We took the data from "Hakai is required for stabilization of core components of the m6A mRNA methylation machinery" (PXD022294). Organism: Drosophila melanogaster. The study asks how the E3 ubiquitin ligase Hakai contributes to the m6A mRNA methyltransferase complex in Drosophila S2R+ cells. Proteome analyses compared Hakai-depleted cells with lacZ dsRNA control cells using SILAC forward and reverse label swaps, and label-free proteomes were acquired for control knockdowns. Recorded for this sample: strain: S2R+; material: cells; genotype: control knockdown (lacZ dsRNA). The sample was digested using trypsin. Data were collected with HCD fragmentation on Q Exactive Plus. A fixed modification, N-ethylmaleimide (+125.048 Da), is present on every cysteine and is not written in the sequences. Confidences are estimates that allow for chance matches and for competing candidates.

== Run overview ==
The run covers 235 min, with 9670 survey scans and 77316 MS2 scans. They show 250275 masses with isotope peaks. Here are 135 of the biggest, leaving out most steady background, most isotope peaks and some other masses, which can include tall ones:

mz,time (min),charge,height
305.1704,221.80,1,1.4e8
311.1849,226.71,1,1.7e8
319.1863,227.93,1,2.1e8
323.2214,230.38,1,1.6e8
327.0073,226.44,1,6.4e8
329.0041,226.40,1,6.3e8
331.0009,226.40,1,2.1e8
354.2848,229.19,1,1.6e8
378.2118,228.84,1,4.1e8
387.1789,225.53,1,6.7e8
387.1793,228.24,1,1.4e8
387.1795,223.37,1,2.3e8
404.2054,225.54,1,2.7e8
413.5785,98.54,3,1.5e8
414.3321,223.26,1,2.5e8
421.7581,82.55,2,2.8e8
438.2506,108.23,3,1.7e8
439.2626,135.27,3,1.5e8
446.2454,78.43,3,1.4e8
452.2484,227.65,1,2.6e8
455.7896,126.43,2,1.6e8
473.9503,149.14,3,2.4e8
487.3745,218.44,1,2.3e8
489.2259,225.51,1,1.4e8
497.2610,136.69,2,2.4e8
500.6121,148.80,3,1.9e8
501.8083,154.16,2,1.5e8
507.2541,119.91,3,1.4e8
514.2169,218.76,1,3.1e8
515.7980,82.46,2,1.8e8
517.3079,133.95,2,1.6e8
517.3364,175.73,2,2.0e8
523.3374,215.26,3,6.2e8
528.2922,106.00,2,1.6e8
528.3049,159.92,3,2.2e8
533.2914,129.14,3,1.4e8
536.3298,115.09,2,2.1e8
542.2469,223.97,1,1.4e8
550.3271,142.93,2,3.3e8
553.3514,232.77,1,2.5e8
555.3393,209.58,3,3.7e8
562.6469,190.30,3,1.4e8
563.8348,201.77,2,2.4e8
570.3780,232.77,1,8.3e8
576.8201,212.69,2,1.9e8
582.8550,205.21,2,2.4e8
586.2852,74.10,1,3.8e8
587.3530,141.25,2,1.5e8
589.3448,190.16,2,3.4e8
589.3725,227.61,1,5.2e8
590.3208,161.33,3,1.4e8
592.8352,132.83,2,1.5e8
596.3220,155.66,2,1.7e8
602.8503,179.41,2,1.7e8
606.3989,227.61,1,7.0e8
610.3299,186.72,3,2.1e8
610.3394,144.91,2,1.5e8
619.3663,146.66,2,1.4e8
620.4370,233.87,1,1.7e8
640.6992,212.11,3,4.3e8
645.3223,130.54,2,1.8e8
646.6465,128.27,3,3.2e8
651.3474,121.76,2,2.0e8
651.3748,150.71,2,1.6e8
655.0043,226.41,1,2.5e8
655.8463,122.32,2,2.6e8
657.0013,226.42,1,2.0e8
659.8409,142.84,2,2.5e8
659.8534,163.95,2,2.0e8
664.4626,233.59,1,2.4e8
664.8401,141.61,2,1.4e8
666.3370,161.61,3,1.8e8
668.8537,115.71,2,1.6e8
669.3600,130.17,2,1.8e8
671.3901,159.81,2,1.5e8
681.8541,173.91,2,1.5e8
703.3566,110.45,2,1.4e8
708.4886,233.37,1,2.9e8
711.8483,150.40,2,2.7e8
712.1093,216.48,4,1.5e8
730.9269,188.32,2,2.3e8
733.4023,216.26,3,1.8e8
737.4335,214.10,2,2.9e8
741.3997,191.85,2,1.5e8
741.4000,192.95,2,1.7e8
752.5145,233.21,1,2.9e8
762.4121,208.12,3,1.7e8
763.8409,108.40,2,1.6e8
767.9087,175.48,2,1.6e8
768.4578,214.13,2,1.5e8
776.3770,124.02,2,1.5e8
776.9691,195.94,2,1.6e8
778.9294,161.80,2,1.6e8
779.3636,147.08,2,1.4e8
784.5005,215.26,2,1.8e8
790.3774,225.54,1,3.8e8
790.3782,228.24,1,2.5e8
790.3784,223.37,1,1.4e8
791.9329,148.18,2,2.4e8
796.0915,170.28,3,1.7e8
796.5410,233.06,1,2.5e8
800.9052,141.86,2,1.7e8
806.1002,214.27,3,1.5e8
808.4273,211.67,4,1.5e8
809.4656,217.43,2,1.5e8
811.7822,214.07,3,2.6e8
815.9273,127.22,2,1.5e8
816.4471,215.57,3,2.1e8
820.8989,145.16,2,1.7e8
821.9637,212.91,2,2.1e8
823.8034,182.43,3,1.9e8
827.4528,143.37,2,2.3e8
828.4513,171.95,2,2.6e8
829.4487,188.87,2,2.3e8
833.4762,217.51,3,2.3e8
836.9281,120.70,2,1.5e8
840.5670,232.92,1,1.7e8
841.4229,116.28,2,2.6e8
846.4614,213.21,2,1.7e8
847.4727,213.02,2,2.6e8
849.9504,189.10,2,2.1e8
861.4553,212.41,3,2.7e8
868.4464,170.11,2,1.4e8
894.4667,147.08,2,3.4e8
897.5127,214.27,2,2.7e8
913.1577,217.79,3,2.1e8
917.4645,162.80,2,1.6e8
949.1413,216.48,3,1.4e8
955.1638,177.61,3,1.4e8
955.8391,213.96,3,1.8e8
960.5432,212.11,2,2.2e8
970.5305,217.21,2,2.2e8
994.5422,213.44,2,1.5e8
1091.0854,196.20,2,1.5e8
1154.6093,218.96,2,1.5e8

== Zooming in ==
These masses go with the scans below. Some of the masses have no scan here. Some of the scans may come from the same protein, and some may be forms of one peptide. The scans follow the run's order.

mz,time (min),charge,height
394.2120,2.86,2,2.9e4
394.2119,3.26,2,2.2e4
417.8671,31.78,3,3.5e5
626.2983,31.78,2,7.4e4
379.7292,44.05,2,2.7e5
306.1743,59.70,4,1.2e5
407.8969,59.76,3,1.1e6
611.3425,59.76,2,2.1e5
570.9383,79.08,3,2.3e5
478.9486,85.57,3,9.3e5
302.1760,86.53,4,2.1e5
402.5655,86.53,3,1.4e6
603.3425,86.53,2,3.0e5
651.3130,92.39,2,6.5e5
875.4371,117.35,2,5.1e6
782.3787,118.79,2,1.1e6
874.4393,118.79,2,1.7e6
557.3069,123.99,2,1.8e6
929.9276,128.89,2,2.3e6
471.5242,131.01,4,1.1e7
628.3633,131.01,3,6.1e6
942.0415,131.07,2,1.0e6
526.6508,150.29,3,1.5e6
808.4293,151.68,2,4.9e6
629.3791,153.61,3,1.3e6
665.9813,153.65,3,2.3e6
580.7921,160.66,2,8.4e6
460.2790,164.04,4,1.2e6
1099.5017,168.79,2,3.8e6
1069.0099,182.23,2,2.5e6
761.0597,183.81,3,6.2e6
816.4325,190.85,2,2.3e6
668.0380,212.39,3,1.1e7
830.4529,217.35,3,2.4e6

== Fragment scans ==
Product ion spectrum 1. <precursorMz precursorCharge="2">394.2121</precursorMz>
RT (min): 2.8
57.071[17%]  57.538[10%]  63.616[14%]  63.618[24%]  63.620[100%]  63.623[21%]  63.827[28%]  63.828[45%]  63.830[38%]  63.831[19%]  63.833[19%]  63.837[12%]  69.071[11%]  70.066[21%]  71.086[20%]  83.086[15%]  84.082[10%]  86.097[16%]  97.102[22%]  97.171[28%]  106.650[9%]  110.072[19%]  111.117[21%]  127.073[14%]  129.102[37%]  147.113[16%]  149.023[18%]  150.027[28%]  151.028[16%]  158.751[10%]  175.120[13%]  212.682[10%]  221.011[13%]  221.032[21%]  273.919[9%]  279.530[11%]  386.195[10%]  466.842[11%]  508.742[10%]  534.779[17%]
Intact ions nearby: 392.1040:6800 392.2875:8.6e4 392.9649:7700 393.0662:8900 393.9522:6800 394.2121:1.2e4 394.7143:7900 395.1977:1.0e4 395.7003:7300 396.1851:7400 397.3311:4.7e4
Assigned peaks: none
Interpretation: unassigned

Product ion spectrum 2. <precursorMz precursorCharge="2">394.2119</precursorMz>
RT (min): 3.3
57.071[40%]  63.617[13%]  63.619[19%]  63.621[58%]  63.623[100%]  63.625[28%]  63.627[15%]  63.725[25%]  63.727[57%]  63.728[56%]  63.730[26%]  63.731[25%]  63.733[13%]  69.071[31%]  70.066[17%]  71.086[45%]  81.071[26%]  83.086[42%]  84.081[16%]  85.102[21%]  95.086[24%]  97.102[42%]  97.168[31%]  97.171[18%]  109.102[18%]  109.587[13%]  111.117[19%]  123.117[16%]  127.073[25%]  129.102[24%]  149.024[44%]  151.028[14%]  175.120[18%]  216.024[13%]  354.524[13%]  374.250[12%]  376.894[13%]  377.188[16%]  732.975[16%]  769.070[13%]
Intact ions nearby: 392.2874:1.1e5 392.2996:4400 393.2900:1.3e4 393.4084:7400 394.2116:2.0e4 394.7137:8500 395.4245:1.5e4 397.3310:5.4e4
Assigned peaks: none
Interpretation: no reliable match

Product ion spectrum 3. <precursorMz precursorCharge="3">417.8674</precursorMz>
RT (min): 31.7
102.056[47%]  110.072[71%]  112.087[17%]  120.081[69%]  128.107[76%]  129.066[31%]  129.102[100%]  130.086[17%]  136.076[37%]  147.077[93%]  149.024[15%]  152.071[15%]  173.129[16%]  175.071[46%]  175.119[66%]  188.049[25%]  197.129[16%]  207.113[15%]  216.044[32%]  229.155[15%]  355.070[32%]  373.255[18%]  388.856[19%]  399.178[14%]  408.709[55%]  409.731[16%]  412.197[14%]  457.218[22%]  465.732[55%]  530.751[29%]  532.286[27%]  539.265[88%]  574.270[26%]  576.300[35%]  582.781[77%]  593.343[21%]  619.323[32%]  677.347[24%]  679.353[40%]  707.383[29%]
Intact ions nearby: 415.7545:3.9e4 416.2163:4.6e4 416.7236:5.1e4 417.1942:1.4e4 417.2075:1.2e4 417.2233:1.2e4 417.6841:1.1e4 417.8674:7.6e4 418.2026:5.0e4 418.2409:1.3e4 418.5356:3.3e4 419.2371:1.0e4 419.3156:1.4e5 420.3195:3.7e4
Assigned peaks:
* 110.072 = imm H
* 112.087 = imm R-NH3
* 120.081 = imm F
* 147.077 = a2
* 175.071 = b2
* 175.119 = y1
* 388.856 = y9³⁺
* 399.178 = int FNH
* 408.709 = y6²⁺
* 457.218 = y7-NH3²⁺
* 465.732 = y7²⁺
* 530.751 = y8-NH3²⁺
* 532.286 = y4
* 539.265 = y8²⁺
* 574.270 = y9-NH3²⁺
* 582.781 = y9²⁺
* 679.353 = y5
Interpretation: SSFNHFDKNR
Confidence in the match: 99%
Alternatives: nothing close

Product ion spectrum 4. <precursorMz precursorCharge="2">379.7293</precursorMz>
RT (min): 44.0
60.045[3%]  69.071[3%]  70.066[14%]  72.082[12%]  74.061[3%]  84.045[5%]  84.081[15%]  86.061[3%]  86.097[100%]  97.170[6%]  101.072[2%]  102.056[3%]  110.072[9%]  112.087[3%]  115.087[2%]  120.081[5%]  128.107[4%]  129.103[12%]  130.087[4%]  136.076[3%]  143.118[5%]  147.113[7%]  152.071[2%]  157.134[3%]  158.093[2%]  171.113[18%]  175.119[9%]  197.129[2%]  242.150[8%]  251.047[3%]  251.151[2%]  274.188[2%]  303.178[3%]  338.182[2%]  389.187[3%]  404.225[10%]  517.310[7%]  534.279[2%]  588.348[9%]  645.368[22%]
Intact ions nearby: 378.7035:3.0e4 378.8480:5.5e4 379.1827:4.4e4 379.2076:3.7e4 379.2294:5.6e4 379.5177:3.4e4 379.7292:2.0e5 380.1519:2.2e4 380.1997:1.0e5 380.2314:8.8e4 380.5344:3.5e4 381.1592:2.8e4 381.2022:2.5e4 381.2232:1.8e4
Assigned peaks:
* 74.061 = imm T
* 84.045 = imm Q-NH3
* 86.097 = imm L/I
* 101.072 = imm Q
* 112.087 = imm R-NH3
* 143.118 = a2
* 158.093 = y1-NH3
* 171.113 = b2
* 175.119 = y1
* 242.150 = b3
* 303.178 = y2
* 404.225 = y3
* 517.310 = y4
* 588.348 = y5
* 645.368 = y6
Interpretation: LGALTQR
Confidence in the match: 99%
Alternatives: nothing close

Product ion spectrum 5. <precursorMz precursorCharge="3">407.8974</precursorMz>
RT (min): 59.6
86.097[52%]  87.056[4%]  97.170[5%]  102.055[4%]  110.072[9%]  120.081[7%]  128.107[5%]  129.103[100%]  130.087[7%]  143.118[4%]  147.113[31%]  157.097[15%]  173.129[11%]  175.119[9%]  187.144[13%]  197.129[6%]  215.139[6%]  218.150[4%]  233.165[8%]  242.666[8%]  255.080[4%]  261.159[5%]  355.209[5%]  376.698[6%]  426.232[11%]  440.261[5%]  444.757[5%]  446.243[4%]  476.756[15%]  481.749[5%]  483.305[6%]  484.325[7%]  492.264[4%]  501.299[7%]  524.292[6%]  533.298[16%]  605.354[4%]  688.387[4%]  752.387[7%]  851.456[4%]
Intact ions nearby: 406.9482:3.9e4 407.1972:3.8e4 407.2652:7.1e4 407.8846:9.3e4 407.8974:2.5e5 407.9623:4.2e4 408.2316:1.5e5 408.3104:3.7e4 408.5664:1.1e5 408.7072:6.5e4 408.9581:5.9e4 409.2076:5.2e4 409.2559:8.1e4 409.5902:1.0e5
Assigned peaks:
* 86.097 = imm L/I
* 110.072 = imm H
* 129.103 = a2
* 130.087 = y1-NH3
* 147.113 = y1
* 157.097 = b2
* 187.144 = int LT-CO
* 197.129 = int LT-H2O
* 215.139 = int LT
* 218.150 = y2
* 355.209 = y3
* 376.698 = y6²⁺
* 426.232 = y7²⁺
* 444.757 = y8-CH4SO²⁺
* 476.756 = y8²⁺
* 492.264 = y4
* 501.299 = y9-CH4SO²⁺
* 524.292 = y9-H2O²⁺
* 533.298 = y9²⁺
* 605.354 = y5
* 688.387 = y6-CH4SO
* 752.387 = y6
* 851.456 = y7
Interpretation: GVLTVM(ox)IHHAK
Confidence in the match: 99%
Alternatives: nothing close

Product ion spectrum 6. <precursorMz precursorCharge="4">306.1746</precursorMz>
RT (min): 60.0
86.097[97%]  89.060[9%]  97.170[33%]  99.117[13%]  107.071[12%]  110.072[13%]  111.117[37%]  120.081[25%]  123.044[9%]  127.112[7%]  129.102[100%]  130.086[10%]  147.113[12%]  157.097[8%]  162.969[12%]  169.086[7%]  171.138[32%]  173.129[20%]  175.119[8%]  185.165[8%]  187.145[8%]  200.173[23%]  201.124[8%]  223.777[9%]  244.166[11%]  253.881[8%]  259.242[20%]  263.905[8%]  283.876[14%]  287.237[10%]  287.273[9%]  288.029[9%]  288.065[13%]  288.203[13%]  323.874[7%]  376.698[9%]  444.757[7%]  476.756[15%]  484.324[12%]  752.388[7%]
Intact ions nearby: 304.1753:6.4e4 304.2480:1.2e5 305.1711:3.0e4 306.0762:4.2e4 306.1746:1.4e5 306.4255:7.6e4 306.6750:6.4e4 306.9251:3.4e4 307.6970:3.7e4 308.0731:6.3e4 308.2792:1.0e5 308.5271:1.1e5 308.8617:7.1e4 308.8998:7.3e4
The same neutral mass as scan 5, in a different charge state and at about the same time. Shared peaks include scan 5's b2, y1, y6, y6²⁺ and y8²⁺.
Assigned peaks:
* 86.097 = imm L/I
* 110.072 = imm H
* 129.102 = a2
* 130.086 = y1-NH3
* 147.113 = y1
* 157.097 = b2
* 201.124 = y2-NH3
* 376.698 = y6²⁺
* 444.757 = y8-CH4SO²⁺
* 476.756 = y8²⁺
* 752.388 = y6
Interpretation: GVLTVM(ox)IHHAK
Confidence in the match: 90%
Alternatives: nothing close

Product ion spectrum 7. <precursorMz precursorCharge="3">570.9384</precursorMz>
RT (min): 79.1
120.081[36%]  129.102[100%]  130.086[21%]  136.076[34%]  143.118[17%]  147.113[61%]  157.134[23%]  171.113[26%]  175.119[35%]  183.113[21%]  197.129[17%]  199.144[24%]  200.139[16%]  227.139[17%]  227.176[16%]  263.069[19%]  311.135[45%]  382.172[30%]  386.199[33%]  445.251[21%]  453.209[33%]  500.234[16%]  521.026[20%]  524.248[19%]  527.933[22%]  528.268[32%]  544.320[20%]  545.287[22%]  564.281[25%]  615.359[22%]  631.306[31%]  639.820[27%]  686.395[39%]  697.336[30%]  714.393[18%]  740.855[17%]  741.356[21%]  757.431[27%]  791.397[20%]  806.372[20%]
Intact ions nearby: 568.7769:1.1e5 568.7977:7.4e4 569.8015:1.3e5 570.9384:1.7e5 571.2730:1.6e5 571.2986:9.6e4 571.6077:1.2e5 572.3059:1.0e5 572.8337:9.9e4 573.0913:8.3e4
Assigned peaks: none
Interpretation: no reliable match

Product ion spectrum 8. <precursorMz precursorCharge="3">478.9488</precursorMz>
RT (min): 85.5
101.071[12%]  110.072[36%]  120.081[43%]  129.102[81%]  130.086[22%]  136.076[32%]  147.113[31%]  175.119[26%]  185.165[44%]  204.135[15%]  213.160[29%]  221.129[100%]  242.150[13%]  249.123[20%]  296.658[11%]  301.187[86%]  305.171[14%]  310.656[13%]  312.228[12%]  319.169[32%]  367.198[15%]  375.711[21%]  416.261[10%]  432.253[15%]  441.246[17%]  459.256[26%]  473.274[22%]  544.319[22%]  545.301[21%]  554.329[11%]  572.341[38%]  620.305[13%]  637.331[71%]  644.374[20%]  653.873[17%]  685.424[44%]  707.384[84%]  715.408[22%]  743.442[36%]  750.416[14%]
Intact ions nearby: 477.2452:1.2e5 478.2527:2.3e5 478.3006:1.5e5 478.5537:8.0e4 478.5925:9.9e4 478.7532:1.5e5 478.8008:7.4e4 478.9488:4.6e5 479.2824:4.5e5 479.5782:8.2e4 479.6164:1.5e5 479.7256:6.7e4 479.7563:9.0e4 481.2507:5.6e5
Assigned peaks:
* 110.072 = imm H
* 129.102 = y1-H2O
* 130.086 = y1-NH3
* 147.113 = y1
* 204.135 = y2
* 221.129 = y5-H2O²⁺
* 301.187 = y3
* 310.656 = b5-NH3²⁺
* 319.169 = b5²⁺
* 367.198 = b6-NH3²⁺
* 375.711 = b6²⁺
* 432.253 = b7²⁺
* 441.246 = y5-H2O
* 459.256 = y5
* 473.274 = precursor-NH3³⁺
* 554.329 = y6-H2O
* 572.341 = y6
* 620.305 = b5-NH3
* 637.331 = b5
* 653.873 = y12²⁺
* 685.424 = y7
* 750.416 = b6
Interpretation: KIEEHILIGTPGK
Confidence in the match: 99%
Alternatives: nothing close
Probable second peptide in the scan: LVVVGAGGVGK/2 at m/z 478.30, with b2 213.160, b3 312.228, y7 545.301, y8 644.374, y9 743.442

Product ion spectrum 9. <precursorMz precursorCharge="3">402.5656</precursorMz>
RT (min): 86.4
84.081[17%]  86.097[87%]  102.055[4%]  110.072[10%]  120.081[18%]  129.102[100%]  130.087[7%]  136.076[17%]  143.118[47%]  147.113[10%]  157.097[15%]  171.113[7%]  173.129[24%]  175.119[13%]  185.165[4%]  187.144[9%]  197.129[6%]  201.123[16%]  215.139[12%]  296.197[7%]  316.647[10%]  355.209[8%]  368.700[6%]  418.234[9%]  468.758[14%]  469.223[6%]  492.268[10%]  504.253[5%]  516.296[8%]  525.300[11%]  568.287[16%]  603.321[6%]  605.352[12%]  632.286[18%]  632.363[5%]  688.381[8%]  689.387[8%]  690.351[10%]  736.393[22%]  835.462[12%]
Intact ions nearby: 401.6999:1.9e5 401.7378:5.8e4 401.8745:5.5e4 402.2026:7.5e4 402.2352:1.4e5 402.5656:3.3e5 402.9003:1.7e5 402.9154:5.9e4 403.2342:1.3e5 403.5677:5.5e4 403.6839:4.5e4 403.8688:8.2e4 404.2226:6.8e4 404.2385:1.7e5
Relative to scan 6, this peptide measures about 15.99 Da lighter. The peaks in common include that scan's b2 and y1. Shifted by that mass, divided by the ion's charge: scan 6's y6 to 736.393, y6²⁺ to 368.700, y8²⁺ to 468.758.
Assigned peaks:
* 84.081 = imm K-NH3
* 86.097 = imm L/I
* 110.072 = imm H
* 129.102 = a2
* 130.087 = y1-NH3
* 147.113 = y1
* 157.097 = b2
* 187.144 = int LT-CO
* 197.129 = int LT-H2O
* 201.123 = y2-NH3
* 215.139 = int LT
* 355.209 = y3
* 368.700 = y6²⁺
* 418.234 = y7²⁺
* 468.758 = y8²⁺
* 492.268 = y4
* 516.296 = y9-H2O²⁺
* 525.300 = y9²⁺
* 605.352 = y5
* 736.393 = y6
* 835.462 = y7
Interpretation: GVLTVMIHHAK
Confidence in the match: 99%
Alternatives: nothing close

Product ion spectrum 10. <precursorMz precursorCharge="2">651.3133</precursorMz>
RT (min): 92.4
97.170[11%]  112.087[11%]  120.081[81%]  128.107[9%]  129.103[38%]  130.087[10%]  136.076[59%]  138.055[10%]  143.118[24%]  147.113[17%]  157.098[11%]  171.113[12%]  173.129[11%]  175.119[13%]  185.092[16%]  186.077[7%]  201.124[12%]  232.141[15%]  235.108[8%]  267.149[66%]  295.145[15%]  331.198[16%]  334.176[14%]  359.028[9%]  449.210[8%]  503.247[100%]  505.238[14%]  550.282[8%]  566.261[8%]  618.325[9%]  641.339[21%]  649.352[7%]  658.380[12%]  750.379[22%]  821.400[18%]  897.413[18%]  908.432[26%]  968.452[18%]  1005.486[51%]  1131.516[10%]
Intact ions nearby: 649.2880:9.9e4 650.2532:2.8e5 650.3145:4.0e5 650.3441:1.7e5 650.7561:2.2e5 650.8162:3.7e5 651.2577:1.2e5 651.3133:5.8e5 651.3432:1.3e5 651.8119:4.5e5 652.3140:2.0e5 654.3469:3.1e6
Assigned peaks:
* 120.081 = imm F
* 129.103 = y1-H2O
* 130.087 = y1-NH3
* 136.076 = imm Y
* 143.118 = a2
* 147.113 = y1
* 171.113 = b2
* 331.198 = y3
* 334.176 = b3
* 449.210 = y8²⁺
* 566.261 = y10²⁺
* 750.379 = y7
* 897.413 = y8
* 968.452 = y9
* 1131.516 = y10
Interpretation: GIYAM(ox)GFNTPSK
Confidence in the match: 99%
Alternatives: nothing close
Probable second peptide in the scan: FFPSGDVTTSNK/2 at m/z 650.31, with b2 295.145, y5 550.282, y6 649.352, y8 821.400, y9 908.432, y10 1005.486

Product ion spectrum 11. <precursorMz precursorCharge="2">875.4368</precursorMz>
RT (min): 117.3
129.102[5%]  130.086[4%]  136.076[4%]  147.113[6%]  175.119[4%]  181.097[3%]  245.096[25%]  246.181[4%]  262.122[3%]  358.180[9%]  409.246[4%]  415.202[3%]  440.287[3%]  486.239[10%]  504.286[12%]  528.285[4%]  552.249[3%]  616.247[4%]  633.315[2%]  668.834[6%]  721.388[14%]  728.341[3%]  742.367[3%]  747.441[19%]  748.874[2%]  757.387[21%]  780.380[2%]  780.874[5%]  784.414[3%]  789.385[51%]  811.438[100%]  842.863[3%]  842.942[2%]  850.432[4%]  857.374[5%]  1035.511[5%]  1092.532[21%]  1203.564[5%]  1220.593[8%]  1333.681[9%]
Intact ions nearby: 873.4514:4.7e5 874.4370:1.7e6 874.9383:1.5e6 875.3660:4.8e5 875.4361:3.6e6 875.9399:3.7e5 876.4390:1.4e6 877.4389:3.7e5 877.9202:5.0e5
Assigned peaks:
* 129.102 = y1-H2O
* 130.086 = y1-NH3
* 136.076 = imm Y
* 147.113 = y1
* 246.181 = y2
* 358.180 = int LPM(ox)
* 409.246 = y3
* 415.202 = b4
* 486.239 = int PM(ox)LQ
* 528.285 = b5
* 721.388 = y6
* 757.387 = y14-CH4SO²⁺
* 780.380 = y14-H2O²⁺
* 780.874 = y14-NH3²⁺
* 789.385 = y14²⁺
* 850.432 = y7
* 1035.511 = y9
* 1092.532 = y10
* 1203.564 = y11-NH3
* 1220.593 = y11
* 1333.681 = y12
Interpretation: GLPM(ox)LQGGQEPNTYVK isolated at M+2
Confidence in the match: 98%
Alternatives: nothing close

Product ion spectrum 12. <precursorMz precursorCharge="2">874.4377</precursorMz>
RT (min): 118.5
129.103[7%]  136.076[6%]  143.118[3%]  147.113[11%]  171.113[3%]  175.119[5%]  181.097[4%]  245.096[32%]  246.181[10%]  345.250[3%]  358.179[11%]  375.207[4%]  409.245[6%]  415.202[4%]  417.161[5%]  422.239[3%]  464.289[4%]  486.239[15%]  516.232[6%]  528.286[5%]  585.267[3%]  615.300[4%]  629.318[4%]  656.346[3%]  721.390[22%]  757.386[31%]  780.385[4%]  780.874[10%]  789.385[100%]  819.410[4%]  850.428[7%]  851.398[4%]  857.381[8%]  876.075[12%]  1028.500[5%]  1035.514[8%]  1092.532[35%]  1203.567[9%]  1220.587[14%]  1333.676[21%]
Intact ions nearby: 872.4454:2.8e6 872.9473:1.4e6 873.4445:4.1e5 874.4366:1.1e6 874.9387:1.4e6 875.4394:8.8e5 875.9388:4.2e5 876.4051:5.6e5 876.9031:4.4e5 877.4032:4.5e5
Assigned peaks:
* 129.103 = y1-H2O
* 136.076 = imm Y
* 143.118 = a2
* 147.113 = y1
* 171.113 = b2
* 245.096 = int PM(ox)
* 246.181 = y2
* 358.179 = int LPM(ox)
* 409.245 = y3
* 415.202 = b4
* 464.289 = b5-CH4SO
* 486.239 = int PM(ox)LQ
* 528.286 = b5
* 656.346 = b6
* 721.390 = y6
* 757.386 = y14-CH4SO²⁺
* 780.385 = y14-H2O²⁺
* 780.874 = y14-NH3²⁺
* 789.385 = y14²⁺
* 850.428 = y7
* 1035.514 = y9
* 1092.532 = y10
* 1203.567 = y11-NH3
* 1220.587 = y11
* 1333.676 = y12
Interpretation: GLPM(ox)LQGGQEPNTYVK
Confidence in the match: 99%
Alternatives: nothing close

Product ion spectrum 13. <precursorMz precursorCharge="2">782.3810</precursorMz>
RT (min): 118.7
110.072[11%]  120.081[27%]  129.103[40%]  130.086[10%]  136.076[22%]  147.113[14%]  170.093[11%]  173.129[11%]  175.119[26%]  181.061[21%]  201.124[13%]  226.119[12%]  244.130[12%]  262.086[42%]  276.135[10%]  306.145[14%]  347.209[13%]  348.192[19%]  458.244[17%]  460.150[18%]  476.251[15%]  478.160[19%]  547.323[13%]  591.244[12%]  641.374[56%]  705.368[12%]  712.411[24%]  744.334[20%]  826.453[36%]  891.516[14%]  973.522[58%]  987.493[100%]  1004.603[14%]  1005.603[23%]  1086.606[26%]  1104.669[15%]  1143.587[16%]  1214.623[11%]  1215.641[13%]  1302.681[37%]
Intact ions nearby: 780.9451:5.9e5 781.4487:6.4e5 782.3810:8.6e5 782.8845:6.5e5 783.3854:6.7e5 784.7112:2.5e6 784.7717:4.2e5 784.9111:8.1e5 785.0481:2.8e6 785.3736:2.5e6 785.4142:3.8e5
Assigned peaks:
* 120.081 = imm F
* 175.119 = y1
* 226.119 = int PQ
* 262.086 = b2
* 348.192 = y6-NH3²⁺
* 460.150 = b4-H2O
* 478.160 = b4
* 591.244 = b5
* 641.374 = y5
* 712.411 = y6
* 826.453 = y7
* 973.522 = y8
* 1086.606 = y9
* 1215.641 = y10
* 1302.681 = y11
Interpretation: NM(ox)SEIFNAPQQLR
Confidence in the match: 99%
Alternatives: nothing close

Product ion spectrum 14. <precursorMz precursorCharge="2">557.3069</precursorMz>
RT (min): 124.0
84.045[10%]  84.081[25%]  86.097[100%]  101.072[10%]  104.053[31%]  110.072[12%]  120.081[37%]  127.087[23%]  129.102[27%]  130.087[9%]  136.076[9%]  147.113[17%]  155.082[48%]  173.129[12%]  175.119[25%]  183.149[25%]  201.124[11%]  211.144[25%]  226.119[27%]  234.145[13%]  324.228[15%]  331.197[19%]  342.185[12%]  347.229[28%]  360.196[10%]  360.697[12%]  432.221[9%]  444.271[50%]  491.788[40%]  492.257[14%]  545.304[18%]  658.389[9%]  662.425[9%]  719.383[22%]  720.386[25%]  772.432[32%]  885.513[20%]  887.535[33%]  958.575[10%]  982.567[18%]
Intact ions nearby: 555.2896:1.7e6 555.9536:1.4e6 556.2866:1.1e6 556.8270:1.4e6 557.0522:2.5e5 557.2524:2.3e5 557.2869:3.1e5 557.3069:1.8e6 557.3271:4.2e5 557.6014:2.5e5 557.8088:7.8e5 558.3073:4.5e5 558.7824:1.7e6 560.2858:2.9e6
Assigned peaks:
* 84.045 = imm E-H2O
* 86.097 = imm L/I
* 101.072 = imm Q
* 104.053 = imm M
* 175.119 = y1
* 342.185 = b3
* 432.221 = y3
* 491.788 = y8²⁺
* 545.304 = y4
* 658.389 = y5
* 772.432 = y6
* 885.513 = y7
* 982.567 = y8
Interpretation: MPLNIIQER
Confidence in the match: 99%
Alternatives: nothing close

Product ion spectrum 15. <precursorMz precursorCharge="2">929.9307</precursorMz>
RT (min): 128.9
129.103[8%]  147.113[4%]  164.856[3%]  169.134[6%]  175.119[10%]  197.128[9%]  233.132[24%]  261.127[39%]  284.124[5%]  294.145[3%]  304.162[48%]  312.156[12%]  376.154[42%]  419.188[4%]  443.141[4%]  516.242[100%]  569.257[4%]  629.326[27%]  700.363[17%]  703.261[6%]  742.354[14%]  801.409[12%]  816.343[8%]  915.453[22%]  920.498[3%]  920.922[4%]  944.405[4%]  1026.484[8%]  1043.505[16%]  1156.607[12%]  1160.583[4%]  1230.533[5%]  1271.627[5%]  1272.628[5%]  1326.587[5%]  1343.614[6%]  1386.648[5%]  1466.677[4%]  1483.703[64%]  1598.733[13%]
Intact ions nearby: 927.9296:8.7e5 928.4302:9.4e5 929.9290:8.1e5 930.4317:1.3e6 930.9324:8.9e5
Assigned peaks:
* 175.119 = y1
* 197.128 = b2-CH4SO
* 233.132 = a2
* 261.127 = b2
* 304.162 = y2
* 312.156 = b3-CH4SO
* 376.154 = b3
* 419.188 = y3
* 443.141 = int DPDD
* 516.242 = y4
* 569.257 = int PDDLQ
* 629.326 = y5
* 700.363 = y6
* 703.261 = b6
* 742.354 = y13²⁺
* 801.409 = y7
* 816.343 = b7
* 915.453 = y8
* 920.922 = precursor-H2O²⁺
* 944.405 = b8
* 1026.484 = y9-NH3
* 1043.505 = y9
* 1156.607 = y10
* 1230.533 = b11
* 1271.627 = y11
* 1272.628 = y11 iso1
* 1326.587 = b12-NH3
* 1343.614 = b12
* 1386.648 = y12
* 1466.677 = y13-NH3
* 1483.703 = y13
* 1598.733 = y14
Interpretation: M(ox)LDPDDLQNTALPDER
Confidence in the match: 99%
Alternatives: nothing close

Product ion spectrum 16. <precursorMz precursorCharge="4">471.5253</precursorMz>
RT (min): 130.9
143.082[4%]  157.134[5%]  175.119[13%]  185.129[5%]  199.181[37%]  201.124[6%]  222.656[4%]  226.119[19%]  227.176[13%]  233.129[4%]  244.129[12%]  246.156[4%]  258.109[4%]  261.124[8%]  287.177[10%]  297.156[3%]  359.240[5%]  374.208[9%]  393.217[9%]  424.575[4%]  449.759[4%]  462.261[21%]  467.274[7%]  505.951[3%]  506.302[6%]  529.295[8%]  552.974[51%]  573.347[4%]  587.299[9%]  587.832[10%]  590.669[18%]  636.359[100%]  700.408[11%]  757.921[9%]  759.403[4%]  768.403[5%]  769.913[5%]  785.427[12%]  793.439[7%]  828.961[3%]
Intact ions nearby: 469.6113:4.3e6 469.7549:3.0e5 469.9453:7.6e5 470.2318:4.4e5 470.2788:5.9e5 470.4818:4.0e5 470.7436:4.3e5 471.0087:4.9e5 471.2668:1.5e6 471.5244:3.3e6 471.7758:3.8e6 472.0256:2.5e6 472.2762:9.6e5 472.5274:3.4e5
Assigned peaks:
* 143.082 = int AA
* 157.134 = int LA-CO
* 175.119 = y1
* 185.129 = int LA
* 199.181 = a2
* 222.656 = y3²⁺
* 227.176 = b2
* 233.129 = int PY-CO
* 244.129 = int DK
* 258.109 = int AAD
* 261.124 = int PY
* 287.177 = y4²⁺
* 374.208 = int PYI
* 393.217 = y6²⁺
* 424.575 = y10³⁺
* 449.759 = y7²⁺
* 467.274 = y11³⁺
* 506.302 = y8²⁺
* 529.295 = y13³⁺
* 552.974 = y14³⁺
* 573.347 = y4
* 587.832 = y9²⁺
* 590.669 = y15³⁺
* 636.359 = y10²⁺
* 700.408 = y11²⁺
* 757.921 = y12²⁺
* 768.403 = y6-NH3
* 785.427 = y6
* 793.439 = y13²⁺
* 828.961 = y14²⁺
Interpretation: ILAADKPYILPDELRR
Confidence in the match: 99%
Alternatives: nothing close

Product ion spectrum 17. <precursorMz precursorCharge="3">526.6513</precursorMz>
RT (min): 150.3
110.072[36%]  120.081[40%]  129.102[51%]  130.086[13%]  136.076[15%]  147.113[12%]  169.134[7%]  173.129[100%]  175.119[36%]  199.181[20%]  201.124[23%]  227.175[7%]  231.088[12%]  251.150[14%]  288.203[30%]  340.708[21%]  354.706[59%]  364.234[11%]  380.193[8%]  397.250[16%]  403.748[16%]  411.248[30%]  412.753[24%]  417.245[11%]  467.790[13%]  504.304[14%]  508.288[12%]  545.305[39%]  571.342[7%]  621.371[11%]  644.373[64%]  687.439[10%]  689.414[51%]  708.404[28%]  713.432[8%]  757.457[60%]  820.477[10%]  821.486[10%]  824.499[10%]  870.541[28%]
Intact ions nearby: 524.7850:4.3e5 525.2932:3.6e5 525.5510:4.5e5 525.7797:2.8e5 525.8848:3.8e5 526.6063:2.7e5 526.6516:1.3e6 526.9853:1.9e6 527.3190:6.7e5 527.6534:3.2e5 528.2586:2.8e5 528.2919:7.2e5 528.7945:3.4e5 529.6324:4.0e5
Assigned peaks:
* 110.072 = imm H
* 173.129 = a2
* 175.119 = y1
* 199.181 = int LL-CO
* 201.124 = b2
* 227.175 = int LL
* 251.150 = int IH
* 288.203 = y2
* 354.706 = b6²⁺
* 364.234 = int IHL
* 380.193 = int EIH
* 411.248 = b7²⁺
* 417.245 = y3
* 467.790 = b8²⁺
* 504.304 = y8²⁺
* 508.288 = int KEIH
* 545.305 = y4
* 571.342 = b5
* 644.373 = y5
* 689.414 = y11²⁺
* 708.404 = b6
* 757.457 = y6
* 821.486 = b7
* 870.541 = y7
Interpretation: SLKEIHLLVQELR
Confidence in the match: 99%
Alternatives: nothing close

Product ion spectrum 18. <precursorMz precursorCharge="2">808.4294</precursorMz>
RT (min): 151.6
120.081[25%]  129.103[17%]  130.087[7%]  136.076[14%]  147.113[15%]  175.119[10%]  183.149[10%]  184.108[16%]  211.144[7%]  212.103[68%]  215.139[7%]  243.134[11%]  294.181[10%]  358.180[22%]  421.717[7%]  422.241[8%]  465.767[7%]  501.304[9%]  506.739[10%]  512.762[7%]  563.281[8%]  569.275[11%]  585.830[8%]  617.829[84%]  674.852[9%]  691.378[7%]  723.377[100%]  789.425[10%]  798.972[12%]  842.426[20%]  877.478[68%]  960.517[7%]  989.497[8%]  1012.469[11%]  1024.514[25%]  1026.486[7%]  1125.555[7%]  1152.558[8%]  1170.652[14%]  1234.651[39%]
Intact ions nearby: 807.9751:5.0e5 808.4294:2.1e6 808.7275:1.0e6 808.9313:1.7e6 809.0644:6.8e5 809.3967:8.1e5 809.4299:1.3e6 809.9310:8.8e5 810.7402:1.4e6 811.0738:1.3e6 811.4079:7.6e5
Assigned peaks:
* 120.081 = imm F
* 129.103 = y1-H2O
* 130.087 = y1-NH3
* 147.113 = y1
* 183.149 = int LP-CO
* 184.108 = int PN-CO
* 211.144 = int LP
* 212.103 = int PN
* 294.181 = y2
* 358.180 = int PIM(ox)
* 422.241 = int LPNP
* 512.762 = y9²⁺
* 569.275 = int PNPIM(ox)
* 585.830 = y11-CH4SO²⁺
* 617.829 = y11²⁺
* 674.852 = y12²⁺
* 691.378 = y13-CH4SO²⁺
* 723.377 = y13²⁺
* 877.478 = y8
* 960.517 = y9-CH4SO
* 1024.514 = y9
* 1170.652 = y11-CH4SO
* 1234.651 = y11
Interpretation: GLPNPIM(ox)PSVQTAFK
Confidence in the match: 99%
Alternatives: nothing close

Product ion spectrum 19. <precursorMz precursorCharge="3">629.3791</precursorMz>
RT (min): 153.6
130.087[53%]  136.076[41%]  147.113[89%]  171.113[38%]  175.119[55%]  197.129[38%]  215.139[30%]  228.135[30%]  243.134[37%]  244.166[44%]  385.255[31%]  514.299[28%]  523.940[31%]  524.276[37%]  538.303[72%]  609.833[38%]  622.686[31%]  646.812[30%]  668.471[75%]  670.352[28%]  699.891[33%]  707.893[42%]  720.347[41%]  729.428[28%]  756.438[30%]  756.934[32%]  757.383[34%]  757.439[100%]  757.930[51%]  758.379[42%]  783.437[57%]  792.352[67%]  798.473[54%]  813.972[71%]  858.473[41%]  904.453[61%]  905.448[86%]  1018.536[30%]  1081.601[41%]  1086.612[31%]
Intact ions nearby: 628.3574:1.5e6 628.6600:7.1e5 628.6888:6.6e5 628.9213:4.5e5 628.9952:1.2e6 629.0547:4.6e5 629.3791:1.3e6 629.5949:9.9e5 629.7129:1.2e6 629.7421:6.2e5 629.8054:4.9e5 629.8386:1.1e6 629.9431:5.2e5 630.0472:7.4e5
Assigned peaks:
* 130.087 = y1-NH3
* 147.113 = y1
* 609.833 = b11²⁺
* 668.471 = y6
* 707.893 = b13²⁺
* 783.437 = b7
* 813.972 = b15²⁺
* 1081.601 = b10
Interpretation: REEILAAINAHPVVIIK
Confidence in the match: 90%
Alternatives: nothing close

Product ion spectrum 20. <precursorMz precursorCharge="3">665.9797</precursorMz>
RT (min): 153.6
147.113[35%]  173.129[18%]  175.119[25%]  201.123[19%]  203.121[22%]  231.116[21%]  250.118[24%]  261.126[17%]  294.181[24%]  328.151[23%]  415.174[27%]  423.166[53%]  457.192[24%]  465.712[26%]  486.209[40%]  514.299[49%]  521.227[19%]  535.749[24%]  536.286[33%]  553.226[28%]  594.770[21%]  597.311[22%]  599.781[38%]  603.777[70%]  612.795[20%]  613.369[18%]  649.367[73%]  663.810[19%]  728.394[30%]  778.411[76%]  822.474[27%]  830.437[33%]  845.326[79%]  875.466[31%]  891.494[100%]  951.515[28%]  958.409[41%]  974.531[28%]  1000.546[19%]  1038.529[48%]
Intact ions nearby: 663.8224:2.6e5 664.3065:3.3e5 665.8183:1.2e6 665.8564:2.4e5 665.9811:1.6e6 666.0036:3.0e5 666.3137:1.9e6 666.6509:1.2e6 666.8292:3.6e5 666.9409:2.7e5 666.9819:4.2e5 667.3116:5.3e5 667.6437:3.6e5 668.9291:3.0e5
Assigned peaks:
* 147.113 = y1
* 250.118 = a2
* 261.126 = int LM(ox)
* 294.181 = y2
* 415.174 = b3
* 423.166 = b7²⁺
* 486.209 = b4
* 536.286 = y4
* 553.226 = b9²⁺
* 649.367 = y5
* 778.411 = y6
* 845.326 = b7
* 891.494 = y7
* 958.409 = b8
* 974.531 = y8-CH4SO
* 1038.529 = y8
Interpretation: NYHAPM(ox)DLM(ox)LELNQFK
Confidence in the match: 99%
Alternatives: nothing close

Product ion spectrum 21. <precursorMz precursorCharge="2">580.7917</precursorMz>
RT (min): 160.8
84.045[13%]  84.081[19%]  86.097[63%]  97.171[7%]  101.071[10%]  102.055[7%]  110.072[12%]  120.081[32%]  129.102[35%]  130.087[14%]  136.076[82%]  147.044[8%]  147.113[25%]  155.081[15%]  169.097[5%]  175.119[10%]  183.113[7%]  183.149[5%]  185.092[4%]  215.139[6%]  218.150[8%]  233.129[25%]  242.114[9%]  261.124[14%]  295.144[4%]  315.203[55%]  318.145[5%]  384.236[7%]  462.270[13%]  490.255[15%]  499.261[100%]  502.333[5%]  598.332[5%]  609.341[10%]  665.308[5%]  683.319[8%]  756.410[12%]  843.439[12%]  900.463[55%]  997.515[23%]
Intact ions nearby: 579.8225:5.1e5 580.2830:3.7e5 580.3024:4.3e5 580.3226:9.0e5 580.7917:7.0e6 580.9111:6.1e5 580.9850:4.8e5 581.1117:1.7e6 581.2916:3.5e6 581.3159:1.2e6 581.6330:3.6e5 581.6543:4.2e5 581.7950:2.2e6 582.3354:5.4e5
Assigned peaks:
* 84.081 = imm K-NH3
* 120.081 = imm F
* 129.102 = y1-H2O
* 130.087 = y1-NH3
* 136.076 = imm Y
* 147.113 = y1
* 155.081 = int PG
* 169.097 = int PA
* 218.150 = y2
* 233.129 = a2
* 242.114 = int PGS
* 261.124 = b2
* 295.144 = int FF
* 315.203 = y3
* 318.145 = b3
* 462.270 = y4
* 490.255 = y9-H2O²⁺
* 499.261 = y9²⁺
* 609.341 = y5
* 683.319 = int PGSFFF
* 756.410 = y6
* 843.439 = y7
* 900.463 = y8
* 997.515 = y9
Interpretation: YPGSFFFPAK
Confidence in the match: 99%
Alternatives: nothing close

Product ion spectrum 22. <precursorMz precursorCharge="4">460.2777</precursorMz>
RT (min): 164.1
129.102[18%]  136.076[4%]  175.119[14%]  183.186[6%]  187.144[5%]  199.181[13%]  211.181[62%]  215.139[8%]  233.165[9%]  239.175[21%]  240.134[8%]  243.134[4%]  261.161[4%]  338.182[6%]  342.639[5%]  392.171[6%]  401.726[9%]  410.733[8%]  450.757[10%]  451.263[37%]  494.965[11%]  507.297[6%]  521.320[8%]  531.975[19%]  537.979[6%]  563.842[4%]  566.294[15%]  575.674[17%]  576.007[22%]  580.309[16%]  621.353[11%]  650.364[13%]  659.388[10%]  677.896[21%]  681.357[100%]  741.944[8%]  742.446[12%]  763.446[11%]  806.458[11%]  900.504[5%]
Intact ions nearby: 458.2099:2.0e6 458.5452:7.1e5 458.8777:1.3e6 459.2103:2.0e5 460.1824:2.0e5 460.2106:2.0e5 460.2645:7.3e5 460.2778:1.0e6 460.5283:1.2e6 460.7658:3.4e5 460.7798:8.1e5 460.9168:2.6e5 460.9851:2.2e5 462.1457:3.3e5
Assigned peaks:
* 175.119 = y1
* 199.181 = a2
* 261.161 = y4²⁺
* 450.757 = y7²⁺
* 494.965 = y12³⁺
* 507.297 = y8²⁺
* 521.320 = y4
* 537.979 = y13³⁺
* 563.842 = y9²⁺
* 575.674 = y14³⁺
* 576.007 = y14³⁺ iso1
* 621.353 = y10²⁺
* 650.364 = y5
* 659.388 = b11²⁺
* 677.896 = y11²⁺
* 741.944 = y12²⁺
* 742.446 = y12²⁺ iso1
* 763.446 = y6
* 806.458 = y13²⁺
* 900.504 = y7
Interpretation: ILEKIDILHLEFAKR
Confidence in the match: 99%
Alternatives: nothing close

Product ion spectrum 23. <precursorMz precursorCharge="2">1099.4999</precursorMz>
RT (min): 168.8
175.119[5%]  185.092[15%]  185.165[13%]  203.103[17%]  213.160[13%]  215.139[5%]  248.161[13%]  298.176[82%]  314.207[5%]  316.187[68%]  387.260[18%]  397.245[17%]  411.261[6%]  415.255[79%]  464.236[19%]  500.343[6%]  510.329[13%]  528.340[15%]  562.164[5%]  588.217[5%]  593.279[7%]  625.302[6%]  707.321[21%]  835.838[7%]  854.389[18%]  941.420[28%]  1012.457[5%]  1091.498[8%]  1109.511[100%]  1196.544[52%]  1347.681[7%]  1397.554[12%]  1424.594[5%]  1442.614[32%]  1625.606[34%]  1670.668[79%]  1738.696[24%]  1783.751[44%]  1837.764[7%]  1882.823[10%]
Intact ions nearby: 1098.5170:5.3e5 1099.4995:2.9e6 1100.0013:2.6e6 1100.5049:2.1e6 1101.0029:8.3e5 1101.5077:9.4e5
Assigned peaks: none
Interpretation: unidentified

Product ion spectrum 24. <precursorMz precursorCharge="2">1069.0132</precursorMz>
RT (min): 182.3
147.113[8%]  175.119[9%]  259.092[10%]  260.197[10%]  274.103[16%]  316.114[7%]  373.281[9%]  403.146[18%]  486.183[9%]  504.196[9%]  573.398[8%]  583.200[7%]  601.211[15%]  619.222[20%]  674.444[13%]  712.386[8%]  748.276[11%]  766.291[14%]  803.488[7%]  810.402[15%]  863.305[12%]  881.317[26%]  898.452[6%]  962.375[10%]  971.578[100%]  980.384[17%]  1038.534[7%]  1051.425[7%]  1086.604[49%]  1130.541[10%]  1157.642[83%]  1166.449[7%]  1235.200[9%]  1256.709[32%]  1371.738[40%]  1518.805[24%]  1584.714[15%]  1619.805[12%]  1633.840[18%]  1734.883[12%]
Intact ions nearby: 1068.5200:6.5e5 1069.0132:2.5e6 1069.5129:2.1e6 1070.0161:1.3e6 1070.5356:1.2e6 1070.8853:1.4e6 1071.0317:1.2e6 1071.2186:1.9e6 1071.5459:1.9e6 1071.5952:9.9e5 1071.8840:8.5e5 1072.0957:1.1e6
Assigned peaks:
* 147.113 = y1
* 259.092 = int EE
* 260.197 = y2
* 274.103 = b3
* 316.114 = int GEE
* 373.281 = y3
* 403.146 = b4
* 486.183 = b5-H2O
* 504.196 = b5
* 573.398 = y5
* 601.211 = b6-H2O
* 619.222 = b6
* 674.444 = y6
* 748.276 = b7-H2O
* 766.291 = b7
* 803.488 = y7
* 863.305 = b8-H2O
* 881.317 = b8
* 962.375 = b9-H2O
* 971.578 = y9
* 980.384 = b9
* 1051.425 = b10
* 1086.604 = y10
* 1157.642 = y11
* 1166.449 = b11
* 1256.709 = y12
* 1371.738 = y13
* 1518.805 = y14
* 1633.840 = y15
* 1734.883 = y16
Interpretation: SGEETDFDVADPAETSLLIK
Confidence in the match: 99%
Alternatives: nothing close

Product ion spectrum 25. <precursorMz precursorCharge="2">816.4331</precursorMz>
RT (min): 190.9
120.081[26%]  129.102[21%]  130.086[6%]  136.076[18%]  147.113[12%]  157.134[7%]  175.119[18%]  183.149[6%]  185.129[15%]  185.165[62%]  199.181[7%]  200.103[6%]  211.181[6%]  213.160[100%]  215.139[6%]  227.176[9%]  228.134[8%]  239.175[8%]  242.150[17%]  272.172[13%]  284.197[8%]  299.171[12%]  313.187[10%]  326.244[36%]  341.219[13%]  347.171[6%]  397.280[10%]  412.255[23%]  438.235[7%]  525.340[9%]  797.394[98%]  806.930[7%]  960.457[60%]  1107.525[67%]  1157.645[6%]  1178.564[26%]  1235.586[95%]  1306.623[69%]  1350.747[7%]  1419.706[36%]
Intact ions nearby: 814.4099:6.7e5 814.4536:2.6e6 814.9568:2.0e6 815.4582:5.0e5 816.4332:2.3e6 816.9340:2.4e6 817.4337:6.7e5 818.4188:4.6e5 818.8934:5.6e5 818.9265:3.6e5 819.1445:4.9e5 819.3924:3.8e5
Assigned peaks:
* 120.081 = imm F
* 136.076 = imm Y
* 157.134 = int IA-CO
* 175.119 = y1
* 185.129 = int IA
* 185.165 = a2
* 199.181 = int II-CO
* 200.103 = int AGA
* 213.160 = b2
* 227.176 = int II
* 242.150 = int IAG
* 313.187 = int IAGA
* 326.244 = b3
* 347.171 = int AGAF
* 397.280 = b4
* 525.340 = b6
* 797.394 = y6
* 960.457 = y7
* 1107.525 = y8
* 1178.564 = y9
* 1235.586 = y10
* 1306.623 = y11
* 1419.706 = y12
Interpretation: VIIAGAFYPNYFTR
Confidence in the match: 99%
Alternatives: nothing close

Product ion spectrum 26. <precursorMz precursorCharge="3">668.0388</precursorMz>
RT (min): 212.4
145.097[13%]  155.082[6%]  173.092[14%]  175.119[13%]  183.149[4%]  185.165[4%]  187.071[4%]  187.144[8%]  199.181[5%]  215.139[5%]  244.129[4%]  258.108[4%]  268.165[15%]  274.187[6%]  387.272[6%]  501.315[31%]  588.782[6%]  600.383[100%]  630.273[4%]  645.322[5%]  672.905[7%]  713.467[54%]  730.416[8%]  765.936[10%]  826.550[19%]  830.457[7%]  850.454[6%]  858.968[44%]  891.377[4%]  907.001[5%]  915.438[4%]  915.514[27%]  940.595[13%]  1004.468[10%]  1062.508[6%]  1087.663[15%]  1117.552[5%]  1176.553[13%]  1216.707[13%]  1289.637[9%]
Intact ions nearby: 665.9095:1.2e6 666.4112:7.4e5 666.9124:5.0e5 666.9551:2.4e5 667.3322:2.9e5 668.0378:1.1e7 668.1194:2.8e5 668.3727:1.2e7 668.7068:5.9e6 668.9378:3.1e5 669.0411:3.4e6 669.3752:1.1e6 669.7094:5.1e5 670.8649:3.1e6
Assigned peaks:
* 145.097 = a2
* 155.082 = b2-H2O
* 173.092 = b2
* 175.119 = y1
* 187.071 = int GE
* 187.144 = int TL-CO
* 215.139 = int TL
* 244.129 = int DK
* 258.108 = int GEA
* 268.165 = b3-H2O
* 274.187 = y2
* 387.272 = y3
* 501.315 = y4
* 588.782 = b11²⁺
* 600.383 = y5
* 645.322 = b12²⁺
* 672.905 = y11²⁺
* 713.467 = y6
* 730.416 = y12²⁺
* 765.936 = y13²⁺
* 826.550 = y7
* 830.457 = y14²⁺
* 850.454 = y15-NH3²⁺
* 858.968 = y15²⁺
* 907.001 = y16-NH3²⁺
* 915.438 = b9
* 915.514 = y16²⁺
* 940.595 = y8
* 1062.508 = b10
* 1087.663 = y9
* 1176.553 = b11
* 1216.707 = y10
* 1289.637 = b12
Interpretation: ATLGEADKEFNLIVNLVR
Confidence in the match: 99%
Alternatives: nothing close

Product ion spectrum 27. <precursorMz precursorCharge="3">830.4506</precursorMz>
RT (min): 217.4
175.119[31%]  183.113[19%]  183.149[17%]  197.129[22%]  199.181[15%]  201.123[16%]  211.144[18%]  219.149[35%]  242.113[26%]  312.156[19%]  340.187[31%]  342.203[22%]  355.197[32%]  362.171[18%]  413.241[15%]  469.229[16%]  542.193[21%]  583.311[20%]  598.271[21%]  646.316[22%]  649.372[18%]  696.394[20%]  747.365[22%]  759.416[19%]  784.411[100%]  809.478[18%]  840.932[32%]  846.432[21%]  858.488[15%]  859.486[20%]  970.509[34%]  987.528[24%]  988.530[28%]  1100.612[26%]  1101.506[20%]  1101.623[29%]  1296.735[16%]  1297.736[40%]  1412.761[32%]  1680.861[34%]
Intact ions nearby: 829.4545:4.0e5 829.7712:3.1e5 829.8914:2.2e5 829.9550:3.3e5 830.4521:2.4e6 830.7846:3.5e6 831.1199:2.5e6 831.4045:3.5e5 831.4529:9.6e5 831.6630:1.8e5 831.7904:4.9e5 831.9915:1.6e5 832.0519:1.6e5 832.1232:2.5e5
Assigned peaks: none
Interpretation: unidentified

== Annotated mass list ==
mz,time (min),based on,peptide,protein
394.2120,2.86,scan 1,unknown,-
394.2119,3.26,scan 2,unknown,-
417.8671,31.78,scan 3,SSFNHFDKNR,Actn
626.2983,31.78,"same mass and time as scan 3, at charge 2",SSFNHFDKNR,Actn
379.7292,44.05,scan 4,LGALTQR,Actn
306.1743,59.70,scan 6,GVLTVM(ox)IHHAK,Pi3K68D
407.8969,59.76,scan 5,GVLTVM(ox)IHHAK,Pi3K68D
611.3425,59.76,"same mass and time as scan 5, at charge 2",GVLTVM(ox)IHHAK,Pi3K68D
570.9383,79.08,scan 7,unknown,-
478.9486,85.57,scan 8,KIEEHILIGTPGK,Dbp80
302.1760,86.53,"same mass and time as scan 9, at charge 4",GVLTVMIHHAK,Pi3K68D
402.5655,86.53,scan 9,GVLTVMIHHAK,Pi3K68D
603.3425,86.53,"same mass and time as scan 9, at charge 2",GVLTVMIHHAK,Pi3K68D
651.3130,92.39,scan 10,GIYAM(ox)GFNTPSK,Dbp80
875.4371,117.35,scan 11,GLPM(ox)LQGGQEPNTYVK isolated at M+2,Pi3K68D
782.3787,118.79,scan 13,NM(ox)SEIFNAPQQLR,spn-E
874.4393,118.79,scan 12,GLPM(ox)LQGGQEPNTYVK,Pi3K68D
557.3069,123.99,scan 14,MPLNIIQER,Pi3K68D
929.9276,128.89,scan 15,M(ox)LDPDDLQNTALPDER,a variant or close relative of Actn
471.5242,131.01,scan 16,ILAADKPYILPDELRR,Actn
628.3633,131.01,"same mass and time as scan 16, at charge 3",ILAADKPYILPDELRR,Actn
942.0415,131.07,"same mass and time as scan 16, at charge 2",ILAADKPYILPDELRR,Actn
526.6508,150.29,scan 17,SLKEIHLLVQELR,spn-E
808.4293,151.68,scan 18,GLPNPIM(ox)PSVQTAFK,Alg9
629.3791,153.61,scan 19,REEILAAINAHPVVIIK,spn-E
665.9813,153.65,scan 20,NYHAPM(ox)DLM(ox)LELNQFK,Alg9
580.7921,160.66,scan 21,YPGSFFFPAK,Alg9
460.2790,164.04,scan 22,ILEKIDILHLEFAKR,Actn
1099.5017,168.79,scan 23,unknown,-
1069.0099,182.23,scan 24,SGEETDFDVADPAETSLLIK,Dbp80
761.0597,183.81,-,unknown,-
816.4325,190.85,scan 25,VIIAGAFYPNYFTR,spn-E
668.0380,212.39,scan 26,ATLGEADKEFNLIVNLVR,Actn
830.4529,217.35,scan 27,unknown,-

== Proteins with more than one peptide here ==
- Scans 3, 4, 15, 16, 22 and 26: 6 peptides of Alpha-actinin, sarcomeric (Actn, P18091) or of its close relatives.
- Scans 5, 6, 9, 11, 12 and 14: 3 peptides of Phosphoinositide 3-kinase (Pi3K68D, Q9VTN5). These scans cover residues 1762-1788 and 1822-1830 of its 1876 residues.
- Scans 8, 10 and 24: 3 peptides of DEAD-box helicase Dbp80 (Dbp80, O61305). These scans cover residues 26-45, 87-98 and 189-201 of its 460 residues.
- Scans 13, 17, 19 and 25: 4 peptides of Probable ATP-dependent RNA helicase spindle-E (spn-E, Q9VF26). These scans cover residues 121-137, 682-694, 724-737 and 920-932 of its 1434 residues.
- Scans 18, 20 and 21: 3 peptides of Alpha-1,2-mannosyltransferase Alg9 (Alg9, Q9VBV8). These scans cover residues 64-78, 454-469 and 491-500 of its 623 residues.